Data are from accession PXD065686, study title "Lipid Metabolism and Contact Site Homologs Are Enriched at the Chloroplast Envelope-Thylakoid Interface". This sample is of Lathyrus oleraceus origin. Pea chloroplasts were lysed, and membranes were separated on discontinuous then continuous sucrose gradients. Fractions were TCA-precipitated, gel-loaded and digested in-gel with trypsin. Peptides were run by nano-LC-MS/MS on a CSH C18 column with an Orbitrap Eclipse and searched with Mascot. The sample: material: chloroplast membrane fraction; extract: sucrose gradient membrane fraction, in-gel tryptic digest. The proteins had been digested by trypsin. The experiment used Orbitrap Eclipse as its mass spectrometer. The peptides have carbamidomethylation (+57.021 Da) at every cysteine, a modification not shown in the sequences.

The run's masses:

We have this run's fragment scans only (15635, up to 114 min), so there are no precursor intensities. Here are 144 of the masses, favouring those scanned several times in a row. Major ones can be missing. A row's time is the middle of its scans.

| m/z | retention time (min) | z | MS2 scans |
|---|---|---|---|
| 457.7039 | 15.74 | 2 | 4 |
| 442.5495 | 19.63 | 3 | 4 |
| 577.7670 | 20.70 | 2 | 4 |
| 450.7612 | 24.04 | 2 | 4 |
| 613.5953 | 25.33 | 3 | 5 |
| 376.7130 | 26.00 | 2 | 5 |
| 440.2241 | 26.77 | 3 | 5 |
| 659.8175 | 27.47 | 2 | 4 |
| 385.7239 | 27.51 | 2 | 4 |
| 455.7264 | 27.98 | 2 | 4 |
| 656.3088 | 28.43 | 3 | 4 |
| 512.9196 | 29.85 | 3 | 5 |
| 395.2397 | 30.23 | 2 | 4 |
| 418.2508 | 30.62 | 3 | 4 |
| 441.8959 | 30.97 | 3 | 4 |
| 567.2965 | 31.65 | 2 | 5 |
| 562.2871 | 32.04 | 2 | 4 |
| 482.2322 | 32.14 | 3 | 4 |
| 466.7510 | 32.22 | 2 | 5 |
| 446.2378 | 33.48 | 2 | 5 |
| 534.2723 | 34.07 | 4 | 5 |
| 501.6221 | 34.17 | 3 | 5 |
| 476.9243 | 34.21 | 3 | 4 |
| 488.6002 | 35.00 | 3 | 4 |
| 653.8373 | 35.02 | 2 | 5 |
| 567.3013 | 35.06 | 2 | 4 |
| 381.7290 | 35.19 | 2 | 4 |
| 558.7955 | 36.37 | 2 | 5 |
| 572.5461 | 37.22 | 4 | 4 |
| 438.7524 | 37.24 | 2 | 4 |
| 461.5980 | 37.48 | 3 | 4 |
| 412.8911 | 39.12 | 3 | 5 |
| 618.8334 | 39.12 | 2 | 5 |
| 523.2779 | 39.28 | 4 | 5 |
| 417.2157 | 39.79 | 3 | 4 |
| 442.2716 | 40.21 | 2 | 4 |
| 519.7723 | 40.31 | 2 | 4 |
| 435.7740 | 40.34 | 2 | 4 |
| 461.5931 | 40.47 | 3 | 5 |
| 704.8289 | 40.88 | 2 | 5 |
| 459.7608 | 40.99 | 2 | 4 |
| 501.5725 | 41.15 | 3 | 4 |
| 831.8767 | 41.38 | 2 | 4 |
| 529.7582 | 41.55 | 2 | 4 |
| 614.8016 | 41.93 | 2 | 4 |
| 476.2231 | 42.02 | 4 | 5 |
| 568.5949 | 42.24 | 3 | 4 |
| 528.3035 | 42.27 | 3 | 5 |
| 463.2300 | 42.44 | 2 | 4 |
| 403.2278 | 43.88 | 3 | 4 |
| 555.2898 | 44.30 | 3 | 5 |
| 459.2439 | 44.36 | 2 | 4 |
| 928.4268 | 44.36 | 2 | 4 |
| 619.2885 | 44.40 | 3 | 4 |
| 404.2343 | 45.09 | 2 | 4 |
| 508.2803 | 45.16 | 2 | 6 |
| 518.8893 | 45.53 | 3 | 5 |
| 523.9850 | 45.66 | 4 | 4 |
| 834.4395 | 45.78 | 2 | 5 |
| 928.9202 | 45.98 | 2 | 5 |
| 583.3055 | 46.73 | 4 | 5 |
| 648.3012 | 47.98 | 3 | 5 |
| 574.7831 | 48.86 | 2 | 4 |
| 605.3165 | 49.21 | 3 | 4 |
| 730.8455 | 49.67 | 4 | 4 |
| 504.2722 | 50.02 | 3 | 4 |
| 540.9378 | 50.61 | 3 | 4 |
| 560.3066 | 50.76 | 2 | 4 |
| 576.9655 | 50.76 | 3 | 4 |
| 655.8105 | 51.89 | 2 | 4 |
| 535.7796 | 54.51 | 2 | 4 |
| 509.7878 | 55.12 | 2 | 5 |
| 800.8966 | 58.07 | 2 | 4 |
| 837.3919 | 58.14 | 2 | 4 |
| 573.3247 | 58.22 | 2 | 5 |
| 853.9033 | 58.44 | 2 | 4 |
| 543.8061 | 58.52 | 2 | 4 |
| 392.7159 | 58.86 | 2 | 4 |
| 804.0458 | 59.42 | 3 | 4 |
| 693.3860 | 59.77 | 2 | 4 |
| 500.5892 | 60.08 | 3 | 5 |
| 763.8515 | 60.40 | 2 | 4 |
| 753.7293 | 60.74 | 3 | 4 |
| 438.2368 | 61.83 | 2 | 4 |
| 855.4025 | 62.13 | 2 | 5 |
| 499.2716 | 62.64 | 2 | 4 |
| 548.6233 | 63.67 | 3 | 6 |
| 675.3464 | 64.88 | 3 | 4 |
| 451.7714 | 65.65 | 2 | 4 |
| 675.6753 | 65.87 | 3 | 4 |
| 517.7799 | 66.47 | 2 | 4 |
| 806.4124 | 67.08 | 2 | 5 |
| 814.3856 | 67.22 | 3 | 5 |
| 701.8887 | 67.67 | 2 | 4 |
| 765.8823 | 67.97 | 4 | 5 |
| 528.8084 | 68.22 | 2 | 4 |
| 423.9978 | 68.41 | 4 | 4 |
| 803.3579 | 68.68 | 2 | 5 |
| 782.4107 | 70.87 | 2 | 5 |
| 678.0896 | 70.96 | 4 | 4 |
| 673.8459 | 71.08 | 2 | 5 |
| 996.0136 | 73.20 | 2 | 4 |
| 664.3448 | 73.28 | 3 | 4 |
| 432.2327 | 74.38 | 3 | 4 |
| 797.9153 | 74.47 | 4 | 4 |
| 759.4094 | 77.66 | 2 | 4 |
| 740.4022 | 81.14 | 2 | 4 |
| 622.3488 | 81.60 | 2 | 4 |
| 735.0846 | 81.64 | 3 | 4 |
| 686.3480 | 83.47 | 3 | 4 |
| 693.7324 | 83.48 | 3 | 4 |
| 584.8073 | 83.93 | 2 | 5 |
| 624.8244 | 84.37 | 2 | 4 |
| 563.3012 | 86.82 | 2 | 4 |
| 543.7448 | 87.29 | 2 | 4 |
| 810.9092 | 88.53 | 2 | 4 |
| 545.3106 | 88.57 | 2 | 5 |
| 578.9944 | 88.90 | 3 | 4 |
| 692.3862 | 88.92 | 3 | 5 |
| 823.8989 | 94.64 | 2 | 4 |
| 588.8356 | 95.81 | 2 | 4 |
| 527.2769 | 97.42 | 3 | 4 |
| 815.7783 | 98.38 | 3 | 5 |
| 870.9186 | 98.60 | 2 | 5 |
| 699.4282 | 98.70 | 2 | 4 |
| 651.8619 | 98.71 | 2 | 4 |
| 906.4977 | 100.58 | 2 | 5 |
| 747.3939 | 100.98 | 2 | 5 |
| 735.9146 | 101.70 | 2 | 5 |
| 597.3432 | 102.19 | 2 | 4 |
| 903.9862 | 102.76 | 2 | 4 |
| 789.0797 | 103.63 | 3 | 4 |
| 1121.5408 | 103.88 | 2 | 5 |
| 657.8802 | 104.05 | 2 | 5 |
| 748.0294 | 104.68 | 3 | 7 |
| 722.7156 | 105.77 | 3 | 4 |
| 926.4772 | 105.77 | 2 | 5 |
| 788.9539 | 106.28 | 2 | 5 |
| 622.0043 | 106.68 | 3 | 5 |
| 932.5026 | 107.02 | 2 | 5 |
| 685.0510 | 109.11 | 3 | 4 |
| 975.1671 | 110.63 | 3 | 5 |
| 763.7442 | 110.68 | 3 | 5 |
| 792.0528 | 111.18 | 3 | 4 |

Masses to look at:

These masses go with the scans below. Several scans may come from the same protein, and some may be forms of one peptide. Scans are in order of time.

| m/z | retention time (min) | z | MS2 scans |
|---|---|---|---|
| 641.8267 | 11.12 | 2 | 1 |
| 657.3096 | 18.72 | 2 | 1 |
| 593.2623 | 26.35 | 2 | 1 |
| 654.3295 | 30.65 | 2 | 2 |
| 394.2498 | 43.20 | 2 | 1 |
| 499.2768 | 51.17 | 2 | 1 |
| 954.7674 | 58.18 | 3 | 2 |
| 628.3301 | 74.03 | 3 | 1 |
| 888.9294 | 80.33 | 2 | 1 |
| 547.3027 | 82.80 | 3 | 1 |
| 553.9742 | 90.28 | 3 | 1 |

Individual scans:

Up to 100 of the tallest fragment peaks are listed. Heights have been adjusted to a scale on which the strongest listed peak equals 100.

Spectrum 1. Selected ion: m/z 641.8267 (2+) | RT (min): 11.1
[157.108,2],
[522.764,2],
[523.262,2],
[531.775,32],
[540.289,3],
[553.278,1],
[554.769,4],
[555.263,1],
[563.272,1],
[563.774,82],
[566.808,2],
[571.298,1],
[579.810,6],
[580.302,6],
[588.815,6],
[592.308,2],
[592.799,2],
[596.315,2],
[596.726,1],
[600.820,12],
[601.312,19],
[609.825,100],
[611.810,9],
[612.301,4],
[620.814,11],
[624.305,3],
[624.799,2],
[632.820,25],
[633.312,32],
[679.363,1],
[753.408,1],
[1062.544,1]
Proposed peptide: RPM[Oxidation]EGRPPGGGR
Match probability: 0.90
Peak assignments: 157.108 = y1-H2O; 523.262 = y6-NH3; 531.775 = y11-CH4SO++; 540.289 = y6; 554.769 = b11++; 555.263 = y11-NH3++; 563.774 = y11++; 609.825 = precursor-CH4SO++; 632.820 = precursor-H2O++; 633.312 = precursor-NH3++; 679.363 = y7-NH3; 753.408 = y8; 1062.544 = y11-CH4SO

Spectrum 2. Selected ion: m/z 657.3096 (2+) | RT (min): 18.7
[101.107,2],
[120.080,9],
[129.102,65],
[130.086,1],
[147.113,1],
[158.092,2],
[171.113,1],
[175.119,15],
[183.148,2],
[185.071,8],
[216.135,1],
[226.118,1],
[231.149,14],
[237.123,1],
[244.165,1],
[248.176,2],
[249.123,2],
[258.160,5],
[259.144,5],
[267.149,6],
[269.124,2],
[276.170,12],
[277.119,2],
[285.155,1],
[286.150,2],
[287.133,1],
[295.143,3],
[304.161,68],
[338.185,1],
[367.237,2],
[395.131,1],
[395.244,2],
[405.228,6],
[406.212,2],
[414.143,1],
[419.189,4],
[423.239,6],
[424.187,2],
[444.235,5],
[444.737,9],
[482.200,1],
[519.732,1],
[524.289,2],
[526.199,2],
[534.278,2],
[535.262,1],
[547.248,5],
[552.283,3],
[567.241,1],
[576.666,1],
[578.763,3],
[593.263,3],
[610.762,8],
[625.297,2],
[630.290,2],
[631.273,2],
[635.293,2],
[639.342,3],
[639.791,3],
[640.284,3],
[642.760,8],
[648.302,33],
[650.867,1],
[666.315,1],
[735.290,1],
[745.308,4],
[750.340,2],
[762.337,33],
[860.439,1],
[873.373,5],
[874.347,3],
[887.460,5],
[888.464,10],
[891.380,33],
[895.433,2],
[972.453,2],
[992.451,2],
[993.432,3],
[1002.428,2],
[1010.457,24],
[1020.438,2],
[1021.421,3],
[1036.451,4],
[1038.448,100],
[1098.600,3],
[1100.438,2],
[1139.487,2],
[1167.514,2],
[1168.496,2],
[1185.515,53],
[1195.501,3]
Proposed peptide: KFFENTQDER
Match probability: 0.99
Peak assignments: 101.107 = a1; 120.080 = imm F; 158.092 = y1-NH3; 175.119 = y1; 248.176 = a2; 249.123 = internal-FE-CO; 258.160 = b2-H2O; 259.144 = b2-NH3; 267.149 = internal-FF-CO; 276.170 = b2; 277.119 = internal-FE; 286.150 = y2-H2O; 287.133 = y2-NH3; 295.143 = internal-FF; 304.161 = y2; 395.244 = a3; 405.228 = b3-H2O; 406.212 = b3-NH3; 419.189 = y3; 423.239 = b3; 424.187 = internal-FFE; 519.732 = y8++; 524.289 = a4; 547.248 = y4; 552.283 = b4; 593.263 = y9++; 630.290 = y5-H2O; 631.273 = y5-NH3; 745.308 = y6-NH3; 750.340 = b6-NH3; 762.337 = y6; 873.373 = y7-H2O; 874.347 = y7-NH3; 891.380 = y7; 895.433 = b7; 992.451 = b8-H2O; 993.432 = b8-NH3; 1010.457 = b8; 1020.438 = y8-H2O; 1021.421 = y8-NH3; 1038.448 = y8; 1167.514 = y9-H2O; 1168.496 = y9-NH3; 1185.515 = y9

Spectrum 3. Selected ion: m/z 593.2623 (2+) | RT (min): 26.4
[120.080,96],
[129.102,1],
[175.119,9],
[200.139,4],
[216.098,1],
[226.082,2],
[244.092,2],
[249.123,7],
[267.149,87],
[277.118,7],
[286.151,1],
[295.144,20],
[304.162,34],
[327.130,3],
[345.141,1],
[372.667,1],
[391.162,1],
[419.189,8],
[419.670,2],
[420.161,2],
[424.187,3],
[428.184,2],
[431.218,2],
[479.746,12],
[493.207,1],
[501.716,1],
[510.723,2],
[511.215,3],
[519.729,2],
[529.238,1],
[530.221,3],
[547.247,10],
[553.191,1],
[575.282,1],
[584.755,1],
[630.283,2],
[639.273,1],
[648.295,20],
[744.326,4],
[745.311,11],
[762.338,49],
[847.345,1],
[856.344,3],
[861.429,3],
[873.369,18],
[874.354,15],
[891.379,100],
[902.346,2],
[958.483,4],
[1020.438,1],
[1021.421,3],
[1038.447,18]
Compared with scan 2, this peptide measures about 128.09 Da lighter. Recurring here: that scan's y1, y2, y3, y4, y6, y7, y8 and y8++. Shifted by that mass: that scan's b3 to 295.144 (b2 here), b4 to 424.187 (b3 here).
Proposed peptide: FFENTQDER
Match probability: 0.99
Peak assignments: 120.080 = imm F; 175.119 = y1; 216.098 = internal-NT; 226.082 = internal-EN-H2O; 244.092 = internal-EN; 249.123 = internal-FE-CO; 267.149 = a2; 277.118 = internal-FE; 286.151 = y2-H2O; 295.144 = b2; 304.162 = y2; 327.130 = internal-ENT-H2O; 345.141 = internal-ENT; 372.667 = y6-H2O++; 391.162 = internal-FEN; 419.189 = y3; 424.187 = b3; 510.723 = y8-H2O++; 511.215 = y8-NH3++; 519.729 = y8++; 529.238 = y4-H2O; 530.221 = y4-NH3; 547.247 = y4; 584.755 = precursor-NH3++; 630.283 = y5-H2O; 639.273 = b5; 648.295 = y5; 744.326 = y6-H2O; 745.311 = y6-NH3; 762.338 = y6; 873.369 = y7-H2O; 874.354 = y7-NH3; 891.379 = y7; 1020.438 = y8-H2O; 1021.421 = y8-NH3; 1038.447 = y8

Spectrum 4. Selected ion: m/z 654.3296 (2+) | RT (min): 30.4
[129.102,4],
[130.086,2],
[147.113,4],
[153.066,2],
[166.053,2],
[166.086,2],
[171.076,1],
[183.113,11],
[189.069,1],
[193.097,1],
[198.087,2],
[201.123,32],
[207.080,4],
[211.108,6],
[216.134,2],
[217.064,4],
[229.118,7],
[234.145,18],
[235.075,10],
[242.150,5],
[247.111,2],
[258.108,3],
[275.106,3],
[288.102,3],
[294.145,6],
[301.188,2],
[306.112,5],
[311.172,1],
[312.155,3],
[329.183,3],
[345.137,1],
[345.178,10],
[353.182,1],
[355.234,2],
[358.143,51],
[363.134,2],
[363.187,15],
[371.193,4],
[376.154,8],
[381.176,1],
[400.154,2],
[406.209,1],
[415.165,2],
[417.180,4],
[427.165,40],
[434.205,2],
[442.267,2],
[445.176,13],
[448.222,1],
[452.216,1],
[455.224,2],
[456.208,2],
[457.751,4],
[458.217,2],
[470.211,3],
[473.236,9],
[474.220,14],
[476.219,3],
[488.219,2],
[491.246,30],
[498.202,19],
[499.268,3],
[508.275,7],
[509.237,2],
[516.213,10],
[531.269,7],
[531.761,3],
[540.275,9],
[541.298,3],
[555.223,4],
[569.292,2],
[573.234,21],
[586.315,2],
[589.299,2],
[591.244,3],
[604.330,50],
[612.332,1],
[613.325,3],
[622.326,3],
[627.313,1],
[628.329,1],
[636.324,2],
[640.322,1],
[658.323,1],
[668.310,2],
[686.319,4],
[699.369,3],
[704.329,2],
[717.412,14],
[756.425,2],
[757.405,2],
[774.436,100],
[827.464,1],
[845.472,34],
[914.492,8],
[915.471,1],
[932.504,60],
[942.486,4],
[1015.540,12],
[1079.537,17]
Proposed peptide: EVM[Oxidation]SAGIIQESK
Match probability: 0.99
Peak assignments: 129.102 = y1-H2O; 130.086 = y1-NH3; 147.113 = y1; 201.123 = a2; 207.080 = internal-M[Oxidation]S-CO; 211.108 = b2-H2O; 216.134 = y2-H2O; 217.064 = internal-M[Oxidation]S-H2O; 229.118 = b2; 234.145 = y2; 235.075 = internal-M[Oxidation]S; 242.150 = internal-IQ; 247.111 = internal-VM[Oxidation]; 258.108 = internal-QE; 288.102 = internal-M[Oxidation]SA-H2O; 306.112 = internal-M[Oxidation]SA; 312.155 = b3-CH4SO; 329.183 = internal-SAGI; 345.137 = internal-QES; 345.178 = y3-H2O; 353.182 = internal-IQE-H2O; 355.234 = internal-IIQ; 358.143 = b3-H2O; 363.134 = internal-M[Oxidation]SAG; 363.187 = y3; 371.193 = internal-IQE; 376.154 = b3; 445.176 = b4-H2O; 457.751 = y9-H2O++; 473.236 = y4-H2O; 474.220 = y4-NH3; 491.246 = y4; 508.275 = y10-CH4SO++; 516.213 = b5-H2O; 531.269 = y10-H2O++; 531.761 = y10-NH3++; 540.275 = y10++; 573.234 = b6-H2O; 586.315 = y5-H2O; 591.244 = b6; 604.330 = y5; 622.326 = precursor-CH4SO++; 686.319 = b7-H2O; 704.329 = b7; 717.412 = y6; 756.425 = y7-H2O; 757.405 = y7-NH3; 774.436 = y7; 827.464 = y8-H2O; 845.472 = y8; 914.492 = y9-H2O; 915.471 = y9-NH3; 932.504 = y9; 1015.540 = y10-CH4SO; 1079.537 = y10

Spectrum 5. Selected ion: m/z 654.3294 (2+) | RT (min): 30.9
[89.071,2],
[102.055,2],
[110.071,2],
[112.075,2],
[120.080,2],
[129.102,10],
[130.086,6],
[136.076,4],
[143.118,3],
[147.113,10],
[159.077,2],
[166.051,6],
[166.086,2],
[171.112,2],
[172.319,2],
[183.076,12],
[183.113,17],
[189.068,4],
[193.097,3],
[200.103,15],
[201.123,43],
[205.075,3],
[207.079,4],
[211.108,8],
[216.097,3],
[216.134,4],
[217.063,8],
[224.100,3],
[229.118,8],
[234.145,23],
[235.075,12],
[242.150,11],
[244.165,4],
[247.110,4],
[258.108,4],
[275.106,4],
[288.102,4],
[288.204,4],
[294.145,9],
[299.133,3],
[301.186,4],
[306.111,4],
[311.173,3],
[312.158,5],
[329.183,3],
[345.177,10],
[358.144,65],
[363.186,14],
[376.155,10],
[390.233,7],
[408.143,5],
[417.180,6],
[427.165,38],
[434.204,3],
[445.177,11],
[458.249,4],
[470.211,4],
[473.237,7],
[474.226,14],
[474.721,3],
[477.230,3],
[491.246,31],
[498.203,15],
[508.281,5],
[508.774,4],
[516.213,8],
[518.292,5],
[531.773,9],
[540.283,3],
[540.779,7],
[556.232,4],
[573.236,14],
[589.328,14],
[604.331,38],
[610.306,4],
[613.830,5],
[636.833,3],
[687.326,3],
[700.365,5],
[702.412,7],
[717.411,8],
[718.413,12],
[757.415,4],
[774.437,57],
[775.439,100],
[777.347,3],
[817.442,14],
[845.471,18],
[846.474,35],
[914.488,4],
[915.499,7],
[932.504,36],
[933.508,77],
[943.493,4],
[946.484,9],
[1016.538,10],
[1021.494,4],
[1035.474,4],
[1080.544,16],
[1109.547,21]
Same precursor as scan 4 and at about the same time. The peaks in common include that scan's y2, y3, y4, y5, y6, y7, y8 and y9.
Proposed peptide: EVM[Oxidation]SAGIIQESK
Match probability: 0.99
Peak assignments: 102.055 = a1; 129.102 = y1-H2O; 130.086 = y1-NH3; 143.118 = internal-GI-CO; 147.113 = y1; 159.077 = internal-SA; 171.112 = internal-GI; 201.123 = a2; 207.079 = internal-M[Oxidation]S-CO; 211.108 = b2-H2O; 216.097 = internal-SAG; 216.134 = y2-H2O; 217.063 = internal-M[Oxidation]S-H2O; 229.118 = b2; 234.145 = y2; 235.075 = internal-M[Oxidation]S; 242.150 = internal-IQ; 247.110 = internal-VM[Oxidation]; 258.108 = internal-QE; 288.102 = internal-M[Oxidation]SA-H2O; 306.111 = internal-M[Oxidation]SA; 312.158 = b3-CH4SO; 329.183 = internal-SAGI; 345.177 = y3-H2O; 358.144 = b3-H2O; 363.186 = y3; 376.155 = b3; 445.177 = b4-H2O; 473.237 = y4-H2O; 491.246 = y4; 516.213 = b5-H2O; 573.236 = b6-H2O; 604.331 = y5; 717.411 = y6; 757.415 = y7-NH3; 774.437 = y7; 845.471 = y8; 914.488 = y9-H2O; 932.504 = y9

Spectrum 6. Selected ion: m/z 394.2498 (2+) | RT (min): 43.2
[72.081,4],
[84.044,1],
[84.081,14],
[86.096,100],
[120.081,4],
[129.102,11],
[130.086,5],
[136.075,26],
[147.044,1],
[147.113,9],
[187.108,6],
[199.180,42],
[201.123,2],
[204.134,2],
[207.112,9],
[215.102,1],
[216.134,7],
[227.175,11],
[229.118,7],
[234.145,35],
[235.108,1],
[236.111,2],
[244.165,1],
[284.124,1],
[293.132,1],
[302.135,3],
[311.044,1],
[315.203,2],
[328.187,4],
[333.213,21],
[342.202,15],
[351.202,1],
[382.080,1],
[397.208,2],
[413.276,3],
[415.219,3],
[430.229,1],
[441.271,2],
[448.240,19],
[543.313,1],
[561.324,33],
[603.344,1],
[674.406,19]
Proposed peptide: ILIDVSK
Match probability: 0.99
Peak assignments: 72.081 = imm V; 84.081 = imm K-NH3; 86.096 = imm L/I; 129.102 = y1-H2O; 130.086 = y1-NH3; 147.113 = y1; 187.108 = internal-VS; 199.180 = a2; 201.123 = internal-ID-CO; 215.102 = internal-DV; 216.134 = y2-H2O; 227.175 = b2; 229.118 = internal-ID; 234.145 = y2; 284.124 = internal-DVS-H2O; 302.135 = internal-DVS; 315.203 = y3-H2O; 328.187 = internal-IDV; 333.213 = y3; 342.202 = internal-LID; 415.219 = internal-IDVS; 430.229 = y4-H2O; 441.271 = internal-LIDV; 448.240 = y4; 543.313 = y5-H2O; 561.324 = y5; 674.406 = y6

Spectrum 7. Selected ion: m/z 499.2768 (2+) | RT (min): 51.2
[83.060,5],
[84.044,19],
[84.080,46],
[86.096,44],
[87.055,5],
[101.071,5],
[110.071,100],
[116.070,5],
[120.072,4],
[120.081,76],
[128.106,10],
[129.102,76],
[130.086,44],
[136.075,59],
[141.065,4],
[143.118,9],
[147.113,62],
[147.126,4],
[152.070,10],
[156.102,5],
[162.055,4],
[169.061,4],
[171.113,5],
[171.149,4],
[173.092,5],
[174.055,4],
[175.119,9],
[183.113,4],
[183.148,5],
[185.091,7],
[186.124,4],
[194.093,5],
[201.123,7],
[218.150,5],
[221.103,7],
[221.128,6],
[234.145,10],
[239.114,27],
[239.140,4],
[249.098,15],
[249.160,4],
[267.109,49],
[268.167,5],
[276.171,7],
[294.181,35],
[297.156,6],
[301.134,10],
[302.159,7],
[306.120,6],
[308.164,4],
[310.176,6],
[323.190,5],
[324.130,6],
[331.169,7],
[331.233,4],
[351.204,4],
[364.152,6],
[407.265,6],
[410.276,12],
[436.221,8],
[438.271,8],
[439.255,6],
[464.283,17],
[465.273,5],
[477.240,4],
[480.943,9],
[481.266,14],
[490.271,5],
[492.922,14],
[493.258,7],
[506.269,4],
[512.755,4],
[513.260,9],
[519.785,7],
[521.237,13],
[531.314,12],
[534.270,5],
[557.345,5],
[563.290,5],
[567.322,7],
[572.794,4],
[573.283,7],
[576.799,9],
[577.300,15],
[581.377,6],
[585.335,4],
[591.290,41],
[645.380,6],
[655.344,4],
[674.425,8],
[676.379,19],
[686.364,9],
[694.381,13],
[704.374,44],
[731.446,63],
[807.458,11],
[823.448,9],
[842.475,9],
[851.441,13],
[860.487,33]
Proposed peptide: HEGPLGLFK
Match probability: 0.99
Peak assignments: 84.044 = imm E-H2O; 84.080 = imm K-NH3; 86.096 = imm L/I; 110.071 = imm H; 120.081 = imm F; 129.102 = y1-H2O; 130.086 = y1-NH3; 143.118 = internal-LG-CO; 147.113 = y1; 171.113 = internal-LG; 239.114 = a2; 249.098 = b2-H2O; 267.109 = b2; 268.167 = internal-GPL; 276.171 = y2-H2O; 294.181 = y2; 306.120 = b3-H2O; 324.130 = b3; 407.265 = y3; 464.283 = y4; 490.271 = precursor-H2O++; 506.269 = a5; 534.270 = b5; 563.290 = a6; 573.283 = b6-H2O; 591.290 = b6; 674.425 = y6; 676.379 = a7; 686.364 = b7-H2O; 704.374 = b7; 731.446 = y7; 823.448 = a8; 842.475 = y8-H2O; 851.441 = b8; 860.487 = y8

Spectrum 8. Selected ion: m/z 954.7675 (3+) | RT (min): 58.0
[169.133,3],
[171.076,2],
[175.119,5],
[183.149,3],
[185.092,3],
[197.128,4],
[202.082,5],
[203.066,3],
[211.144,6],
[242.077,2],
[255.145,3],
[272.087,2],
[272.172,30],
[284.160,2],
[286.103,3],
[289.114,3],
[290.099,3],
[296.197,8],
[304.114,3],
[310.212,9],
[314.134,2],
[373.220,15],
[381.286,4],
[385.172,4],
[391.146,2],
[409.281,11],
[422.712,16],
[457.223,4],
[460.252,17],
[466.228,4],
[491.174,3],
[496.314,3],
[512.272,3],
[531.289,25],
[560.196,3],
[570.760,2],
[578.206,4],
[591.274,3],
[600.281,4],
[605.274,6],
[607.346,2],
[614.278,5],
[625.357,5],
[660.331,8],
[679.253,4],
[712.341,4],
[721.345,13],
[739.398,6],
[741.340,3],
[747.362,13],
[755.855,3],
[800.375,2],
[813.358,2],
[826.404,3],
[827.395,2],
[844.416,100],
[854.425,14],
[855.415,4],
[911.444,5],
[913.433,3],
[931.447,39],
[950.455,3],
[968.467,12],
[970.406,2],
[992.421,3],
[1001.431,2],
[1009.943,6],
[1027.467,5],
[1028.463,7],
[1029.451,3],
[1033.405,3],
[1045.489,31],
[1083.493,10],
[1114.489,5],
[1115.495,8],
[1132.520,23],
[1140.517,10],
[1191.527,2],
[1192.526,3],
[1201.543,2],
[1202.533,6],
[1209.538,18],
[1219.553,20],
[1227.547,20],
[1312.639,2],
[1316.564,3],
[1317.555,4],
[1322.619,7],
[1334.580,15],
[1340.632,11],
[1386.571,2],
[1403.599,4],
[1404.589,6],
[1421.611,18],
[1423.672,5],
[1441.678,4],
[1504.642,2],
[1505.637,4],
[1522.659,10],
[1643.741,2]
Proposed peptide: unknown

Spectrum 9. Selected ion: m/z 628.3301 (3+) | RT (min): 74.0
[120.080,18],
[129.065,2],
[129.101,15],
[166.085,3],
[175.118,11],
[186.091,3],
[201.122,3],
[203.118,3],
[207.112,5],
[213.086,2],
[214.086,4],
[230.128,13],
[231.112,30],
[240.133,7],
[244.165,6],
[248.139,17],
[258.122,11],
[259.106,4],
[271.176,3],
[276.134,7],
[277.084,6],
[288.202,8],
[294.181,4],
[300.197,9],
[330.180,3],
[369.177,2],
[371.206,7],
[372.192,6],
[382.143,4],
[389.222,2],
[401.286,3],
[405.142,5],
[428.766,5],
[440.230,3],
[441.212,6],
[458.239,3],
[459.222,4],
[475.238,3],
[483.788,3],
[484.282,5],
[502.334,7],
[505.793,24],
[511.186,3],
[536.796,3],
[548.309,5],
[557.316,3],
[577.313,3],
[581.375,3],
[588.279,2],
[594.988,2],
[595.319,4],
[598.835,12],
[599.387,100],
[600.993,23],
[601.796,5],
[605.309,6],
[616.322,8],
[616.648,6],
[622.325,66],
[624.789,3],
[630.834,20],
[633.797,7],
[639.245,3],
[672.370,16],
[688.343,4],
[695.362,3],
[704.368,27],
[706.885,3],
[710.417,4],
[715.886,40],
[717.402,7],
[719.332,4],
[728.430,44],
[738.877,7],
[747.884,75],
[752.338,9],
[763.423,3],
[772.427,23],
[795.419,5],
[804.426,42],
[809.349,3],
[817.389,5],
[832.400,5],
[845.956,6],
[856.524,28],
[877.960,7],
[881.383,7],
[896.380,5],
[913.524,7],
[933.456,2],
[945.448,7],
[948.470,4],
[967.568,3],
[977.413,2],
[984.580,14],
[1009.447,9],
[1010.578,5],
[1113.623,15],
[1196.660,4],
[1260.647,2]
Proposed peptide: QFLSFM[Oxidation]EQKEPTILR
Match probability: 0.99
Peak assignments: 120.080 = imm F; 175.118 = y1; 201.122 = internal-LS; 248.139 = a2; 258.122 = b2-H2O; 259.106 = b2-NH3; 271.176 = y2-NH3; 276.134 = b2; 277.084 = internal-M[Oxidation]E; 288.202 = y2; 300.197 = y5++; 371.206 = b3-H2O; 372.192 = b3-NH3; 382.143 = internal-SFM[Oxidation]; 389.222 = b3; 401.286 = y3; 405.142 = internal-M[Oxidation]EQ; 428.766 = y7++; 458.239 = b4-H2O; 459.222 = b4-NH3; 483.788 = y8-H2O++; 484.282 = y8-NH3++; 502.334 = y4; 511.186 = internal-SFM[Oxidation]E; 548.309 = y9-H2O++; 557.316 = y9++; 581.375 = y5-H2O; 598.835 = y10-CH4SO++; 599.387 = y5; 605.309 = b5-H2O; 622.325 = precursor-H2O+++; 630.834 = y10++; 633.797 = b10-H2O++; 672.370 = y11-CH4SO++; 695.362 = y11-H2O++; 704.368 = y11++; 710.417 = y6-H2O; 715.886 = y12-CH4SO++; 728.430 = y6; 738.877 = y12-H2O++; 747.884 = y12++; 752.338 = b6-H2O; 772.427 = y13-CH4SO++; 795.419 = y13-H2O++; 804.426 = y13++; 845.956 = y14-CH4SO++; 856.524 = y7; 877.960 = y14++; 881.383 = b7-H2O; 984.580 = y8; 1009.447 = b8-H2O; 1113.623 = y9; 1196.660 = y10-CH4SO

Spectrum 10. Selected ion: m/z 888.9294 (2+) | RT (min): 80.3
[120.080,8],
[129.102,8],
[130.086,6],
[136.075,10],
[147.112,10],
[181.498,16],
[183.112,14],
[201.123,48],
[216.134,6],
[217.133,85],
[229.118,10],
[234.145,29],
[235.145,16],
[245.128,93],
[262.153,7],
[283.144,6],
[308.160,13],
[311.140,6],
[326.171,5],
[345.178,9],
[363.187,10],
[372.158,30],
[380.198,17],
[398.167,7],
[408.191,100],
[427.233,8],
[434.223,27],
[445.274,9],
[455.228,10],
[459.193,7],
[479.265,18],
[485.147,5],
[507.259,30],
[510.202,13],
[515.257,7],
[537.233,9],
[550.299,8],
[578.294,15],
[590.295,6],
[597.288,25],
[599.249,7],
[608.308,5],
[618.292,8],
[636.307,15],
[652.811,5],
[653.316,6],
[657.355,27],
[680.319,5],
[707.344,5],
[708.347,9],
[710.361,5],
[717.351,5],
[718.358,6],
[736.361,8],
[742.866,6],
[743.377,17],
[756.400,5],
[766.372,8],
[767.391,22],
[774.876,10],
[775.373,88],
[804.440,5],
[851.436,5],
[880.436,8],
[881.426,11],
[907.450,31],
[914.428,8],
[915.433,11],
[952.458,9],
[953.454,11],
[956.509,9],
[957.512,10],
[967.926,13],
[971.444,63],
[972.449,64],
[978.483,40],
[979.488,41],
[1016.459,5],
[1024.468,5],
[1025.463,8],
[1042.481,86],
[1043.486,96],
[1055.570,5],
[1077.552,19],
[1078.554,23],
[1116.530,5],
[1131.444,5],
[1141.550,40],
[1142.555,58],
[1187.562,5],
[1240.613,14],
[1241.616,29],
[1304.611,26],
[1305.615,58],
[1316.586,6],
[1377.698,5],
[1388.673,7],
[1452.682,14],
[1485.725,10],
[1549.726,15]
Proposed peptide: EVPFYVAGM[Oxidation]GLYAESK
Match probability: 0.99
Peak assignments: 120.080 = imm F; 129.102 = y1-H2O; 130.086 = y1-NH3; 136.075 = imm Y; 147.112 = y1; 201.123 = a2; 216.134 = y2-H2O; 229.118 = b2; 234.145 = y2; 308.160 = b3-H2O; 326.171 = b3; 345.178 = y3-H2O; 363.187 = y3; 408.191 = internal-PFY; 434.223 = y4; 455.228 = b4-H2O; 507.259 = internal-VPFY; 578.294 = internal-PFYVA; 597.288 = y5; 608.308 = a5; 618.292 = b5-H2O; 636.307 = b5; 652.811 = y12++; 653.316 = y12++ isotope; 710.361 = y6; 717.351 = b6-H2O; 767.391 = y7; 774.876 = y14++; 907.450 = y9-CH4SO; 914.428 = y8; 971.444 = y9; 972.449 = y9 isotope; 978.483 = y10-CH4SO; 979.488 = y10-CH4SO isotope; 1024.468 = y10-H2O; 1025.463 = y10-NH3; 1042.481 = y10; 1043.486 = y10 isotope; 1077.552 = y11-CH4SO; 1078.554 = y11-CH4SO isotope; 1141.550 = y11; 1240.613 = y12-CH4SO; 1304.611 = y12

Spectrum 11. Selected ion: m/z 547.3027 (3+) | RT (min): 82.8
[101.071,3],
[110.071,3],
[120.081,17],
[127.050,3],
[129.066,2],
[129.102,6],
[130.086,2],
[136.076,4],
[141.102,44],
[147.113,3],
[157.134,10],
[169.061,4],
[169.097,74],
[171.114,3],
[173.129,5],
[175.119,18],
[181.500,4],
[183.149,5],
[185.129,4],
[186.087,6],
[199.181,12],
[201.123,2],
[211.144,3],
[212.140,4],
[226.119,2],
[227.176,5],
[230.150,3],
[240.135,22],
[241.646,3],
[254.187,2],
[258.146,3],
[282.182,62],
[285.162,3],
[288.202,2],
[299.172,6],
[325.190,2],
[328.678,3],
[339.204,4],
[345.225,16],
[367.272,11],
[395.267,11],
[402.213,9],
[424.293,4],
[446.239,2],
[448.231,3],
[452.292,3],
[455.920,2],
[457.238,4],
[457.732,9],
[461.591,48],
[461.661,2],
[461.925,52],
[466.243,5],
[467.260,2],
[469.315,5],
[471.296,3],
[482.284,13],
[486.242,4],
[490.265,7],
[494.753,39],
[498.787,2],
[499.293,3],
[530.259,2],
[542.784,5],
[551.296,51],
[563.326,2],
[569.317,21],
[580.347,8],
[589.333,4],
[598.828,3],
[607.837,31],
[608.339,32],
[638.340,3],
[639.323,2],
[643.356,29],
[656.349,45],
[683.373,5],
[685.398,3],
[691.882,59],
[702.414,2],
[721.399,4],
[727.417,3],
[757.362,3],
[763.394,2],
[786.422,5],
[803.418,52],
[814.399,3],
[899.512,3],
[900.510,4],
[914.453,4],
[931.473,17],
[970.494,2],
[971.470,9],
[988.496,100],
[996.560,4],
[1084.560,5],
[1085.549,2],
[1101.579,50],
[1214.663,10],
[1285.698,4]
Proposed peptide: GSIPAILGQFSSHGLR
Match probability: 0.99
Peak assignments: 101.071 = imm Q; 110.071 = imm H; 120.081 = imm F; 127.050 = b2-H2O; 141.102 = internal-PA-CO; 157.134 = internal-AI-CO; 169.097 = internal-PA; 171.114 = internal-LG; 173.129 = internal-SI-CO; 175.119 = y1; 183.149 = internal-IP-CO; 185.129 = internal-AI; 186.087 = internal-GQ; 199.181 = internal-IL-CO; 201.123 = internal-SI; 211.144 = internal-IP; 227.176 = internal-IL; 230.150 = a3; 240.135 = b3-H2O; 241.646 = y4++; 258.146 = b3; 282.182 = internal-IPA; 285.162 = y5++; 288.202 = y2; 299.172 = internal-LGQ; 328.678 = y6++; 345.225 = y3; 395.267 = internal-IPAI; 402.213 = y7++; 446.239 = internal-LGQF; 457.238 = y8-H2O++; 457.732 = y8-NH3++; 461.591 = y13+++; 461.925 = y13+++ isotope; 466.243 = y8++; 482.284 = y4; 486.242 = y9-NH3++; 494.753 = y9++; 542.784 = y10-NH3++; 551.296 = y10++; 569.317 = y5; 580.347 = internal-PAILGQ; 598.828 = y11-H2O++; 607.837 = y11++; 608.339 = y11++ isotope; 638.340 = y6-H2O; 639.323 = y6-NH3; 643.356 = y12++; 656.349 = y6; 683.373 = y13-NH3++; 691.882 = y13++; 803.418 = y7; 914.453 = y8-NH3; 931.473 = y8; 970.494 = y9-H2O; 971.470 = y9-NH3; 988.496 = y9; 1084.560 = y10-NH3; 1101.579 = y10; 1214.663 = y11; 1285.698 = y12

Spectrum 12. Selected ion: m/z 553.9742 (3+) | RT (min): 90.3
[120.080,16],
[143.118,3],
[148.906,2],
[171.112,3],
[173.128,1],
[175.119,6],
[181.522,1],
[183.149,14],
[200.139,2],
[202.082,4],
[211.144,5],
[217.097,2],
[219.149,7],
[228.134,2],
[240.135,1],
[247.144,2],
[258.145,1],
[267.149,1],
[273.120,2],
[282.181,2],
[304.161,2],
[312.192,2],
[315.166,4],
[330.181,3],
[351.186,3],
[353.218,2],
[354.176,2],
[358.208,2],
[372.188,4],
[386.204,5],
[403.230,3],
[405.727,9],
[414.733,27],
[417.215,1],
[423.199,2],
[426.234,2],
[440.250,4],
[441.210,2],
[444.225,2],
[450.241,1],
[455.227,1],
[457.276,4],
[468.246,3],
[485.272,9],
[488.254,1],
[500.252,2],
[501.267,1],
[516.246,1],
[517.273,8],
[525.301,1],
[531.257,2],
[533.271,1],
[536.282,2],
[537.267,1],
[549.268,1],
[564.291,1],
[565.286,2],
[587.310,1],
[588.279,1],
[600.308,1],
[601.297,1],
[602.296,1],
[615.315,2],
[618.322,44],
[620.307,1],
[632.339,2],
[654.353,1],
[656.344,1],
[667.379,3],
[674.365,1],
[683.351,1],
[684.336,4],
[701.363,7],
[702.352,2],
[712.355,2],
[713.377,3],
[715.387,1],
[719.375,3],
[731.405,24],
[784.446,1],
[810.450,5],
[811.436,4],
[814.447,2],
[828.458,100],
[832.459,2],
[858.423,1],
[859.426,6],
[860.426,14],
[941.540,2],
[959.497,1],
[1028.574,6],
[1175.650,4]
Proposed peptide: VASNIFSIPLTNVER
Match probability: 0.99
Peak assignments: 120.080 = imm F; 143.118 = a2; 171.112 = b2; 175.119 = y1; 183.149 = internal-IP-CO; 200.139 = internal-NI-CO; 202.082 = internal-SN; 211.144 = internal-IP; 228.134 = internal-NI; 240.135 = b3-H2O; 258.145 = b3; 273.120 = internal-ASN; 304.161 = y2; 312.192 = internal-PLT; 315.166 = internal-SNI; 354.176 = b4-H2O; 372.188 = b4; 386.204 = y3-NH3; 403.230 = y3; 405.727 = y7-H2O++; 414.733 = y7++; 426.234 = internal-PLTN; 457.276 = a5; 468.246 = b5-NH3; 485.272 = b5; 500.252 = y4-NH3; 517.273 = y4; 525.301 = internal-PLTNV; 600.308 = y5-H2O; 601.297 = y5-NH3; 615.315 = b6-NH3; 618.322 = y5; 632.339 = b6; 701.363 = b7-H2O; 702.352 = b7-NH3; 719.375 = b7; 731.405 = y6; 810.450 = y7-H2O; 811.436 = y7-NH3; 814.447 = b8-H2O; 828.458 = y7; 832.459 = b8; 941.540 = y8; 1028.574 = y9; 1175.650 = y10

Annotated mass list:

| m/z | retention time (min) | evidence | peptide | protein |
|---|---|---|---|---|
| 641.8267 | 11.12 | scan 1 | RPM[Oxidation]EGRPPGGGR | Uncharacterized protein (A0A9D5B5W8) |
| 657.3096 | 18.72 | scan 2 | KFFENTQDER | Uncharacterized protein (A0A9D5B5W8) |
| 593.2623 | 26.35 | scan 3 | FFENTQDER | Uncharacterized protein (A0A9D5B5W8) |
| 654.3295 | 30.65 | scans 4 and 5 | EVM[Oxidation]SAGIIQESK | Uncharacterized protein (A0A9D5B5W8) |
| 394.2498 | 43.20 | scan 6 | ILIDVSK | (S)-2-hydroxy-acid oxidase (A0A9D5B9C1) |
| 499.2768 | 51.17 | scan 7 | HEGPLGLFK | EF-hand domain-containing protein (A0A9D4WFK9) |
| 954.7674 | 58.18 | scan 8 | unknown | - |
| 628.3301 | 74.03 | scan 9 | QFLSFM[Oxidation]EQKEPTILR | EF-hand domain-containing protein (A0A9D4WFK9) |
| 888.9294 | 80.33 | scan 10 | EVPFYVAGM[Oxidation]GLYAESK | EF-hand domain-containing protein (A0A9D4WFK9) |
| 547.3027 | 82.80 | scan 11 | GSIPAILGQFSSHGLR | EF-hand domain-containing protein (A0A9D4WFK9) |
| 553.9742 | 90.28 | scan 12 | VASNIFSIPLTNVER | EF-hand domain-containing protein (A0A9D4WFK9) |

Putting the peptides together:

- Scans 1, 2, 3, 4 and 5: 4 peptides of Uncharacterized protein (KIW84_035357, A0A9D5B5W8). These scans cover residues 111-122, 125-134 and 153-164 of its 195 residues.
- Scans 7, 9, 10, 11 and 12: 5 peptides of EF-hand domain-containing protein (KIW84_065015, A0A9D4WFK9). These scans cover residues 301-315, 416-430, 577-592, 676-691 and 752-760 of its 799 residues.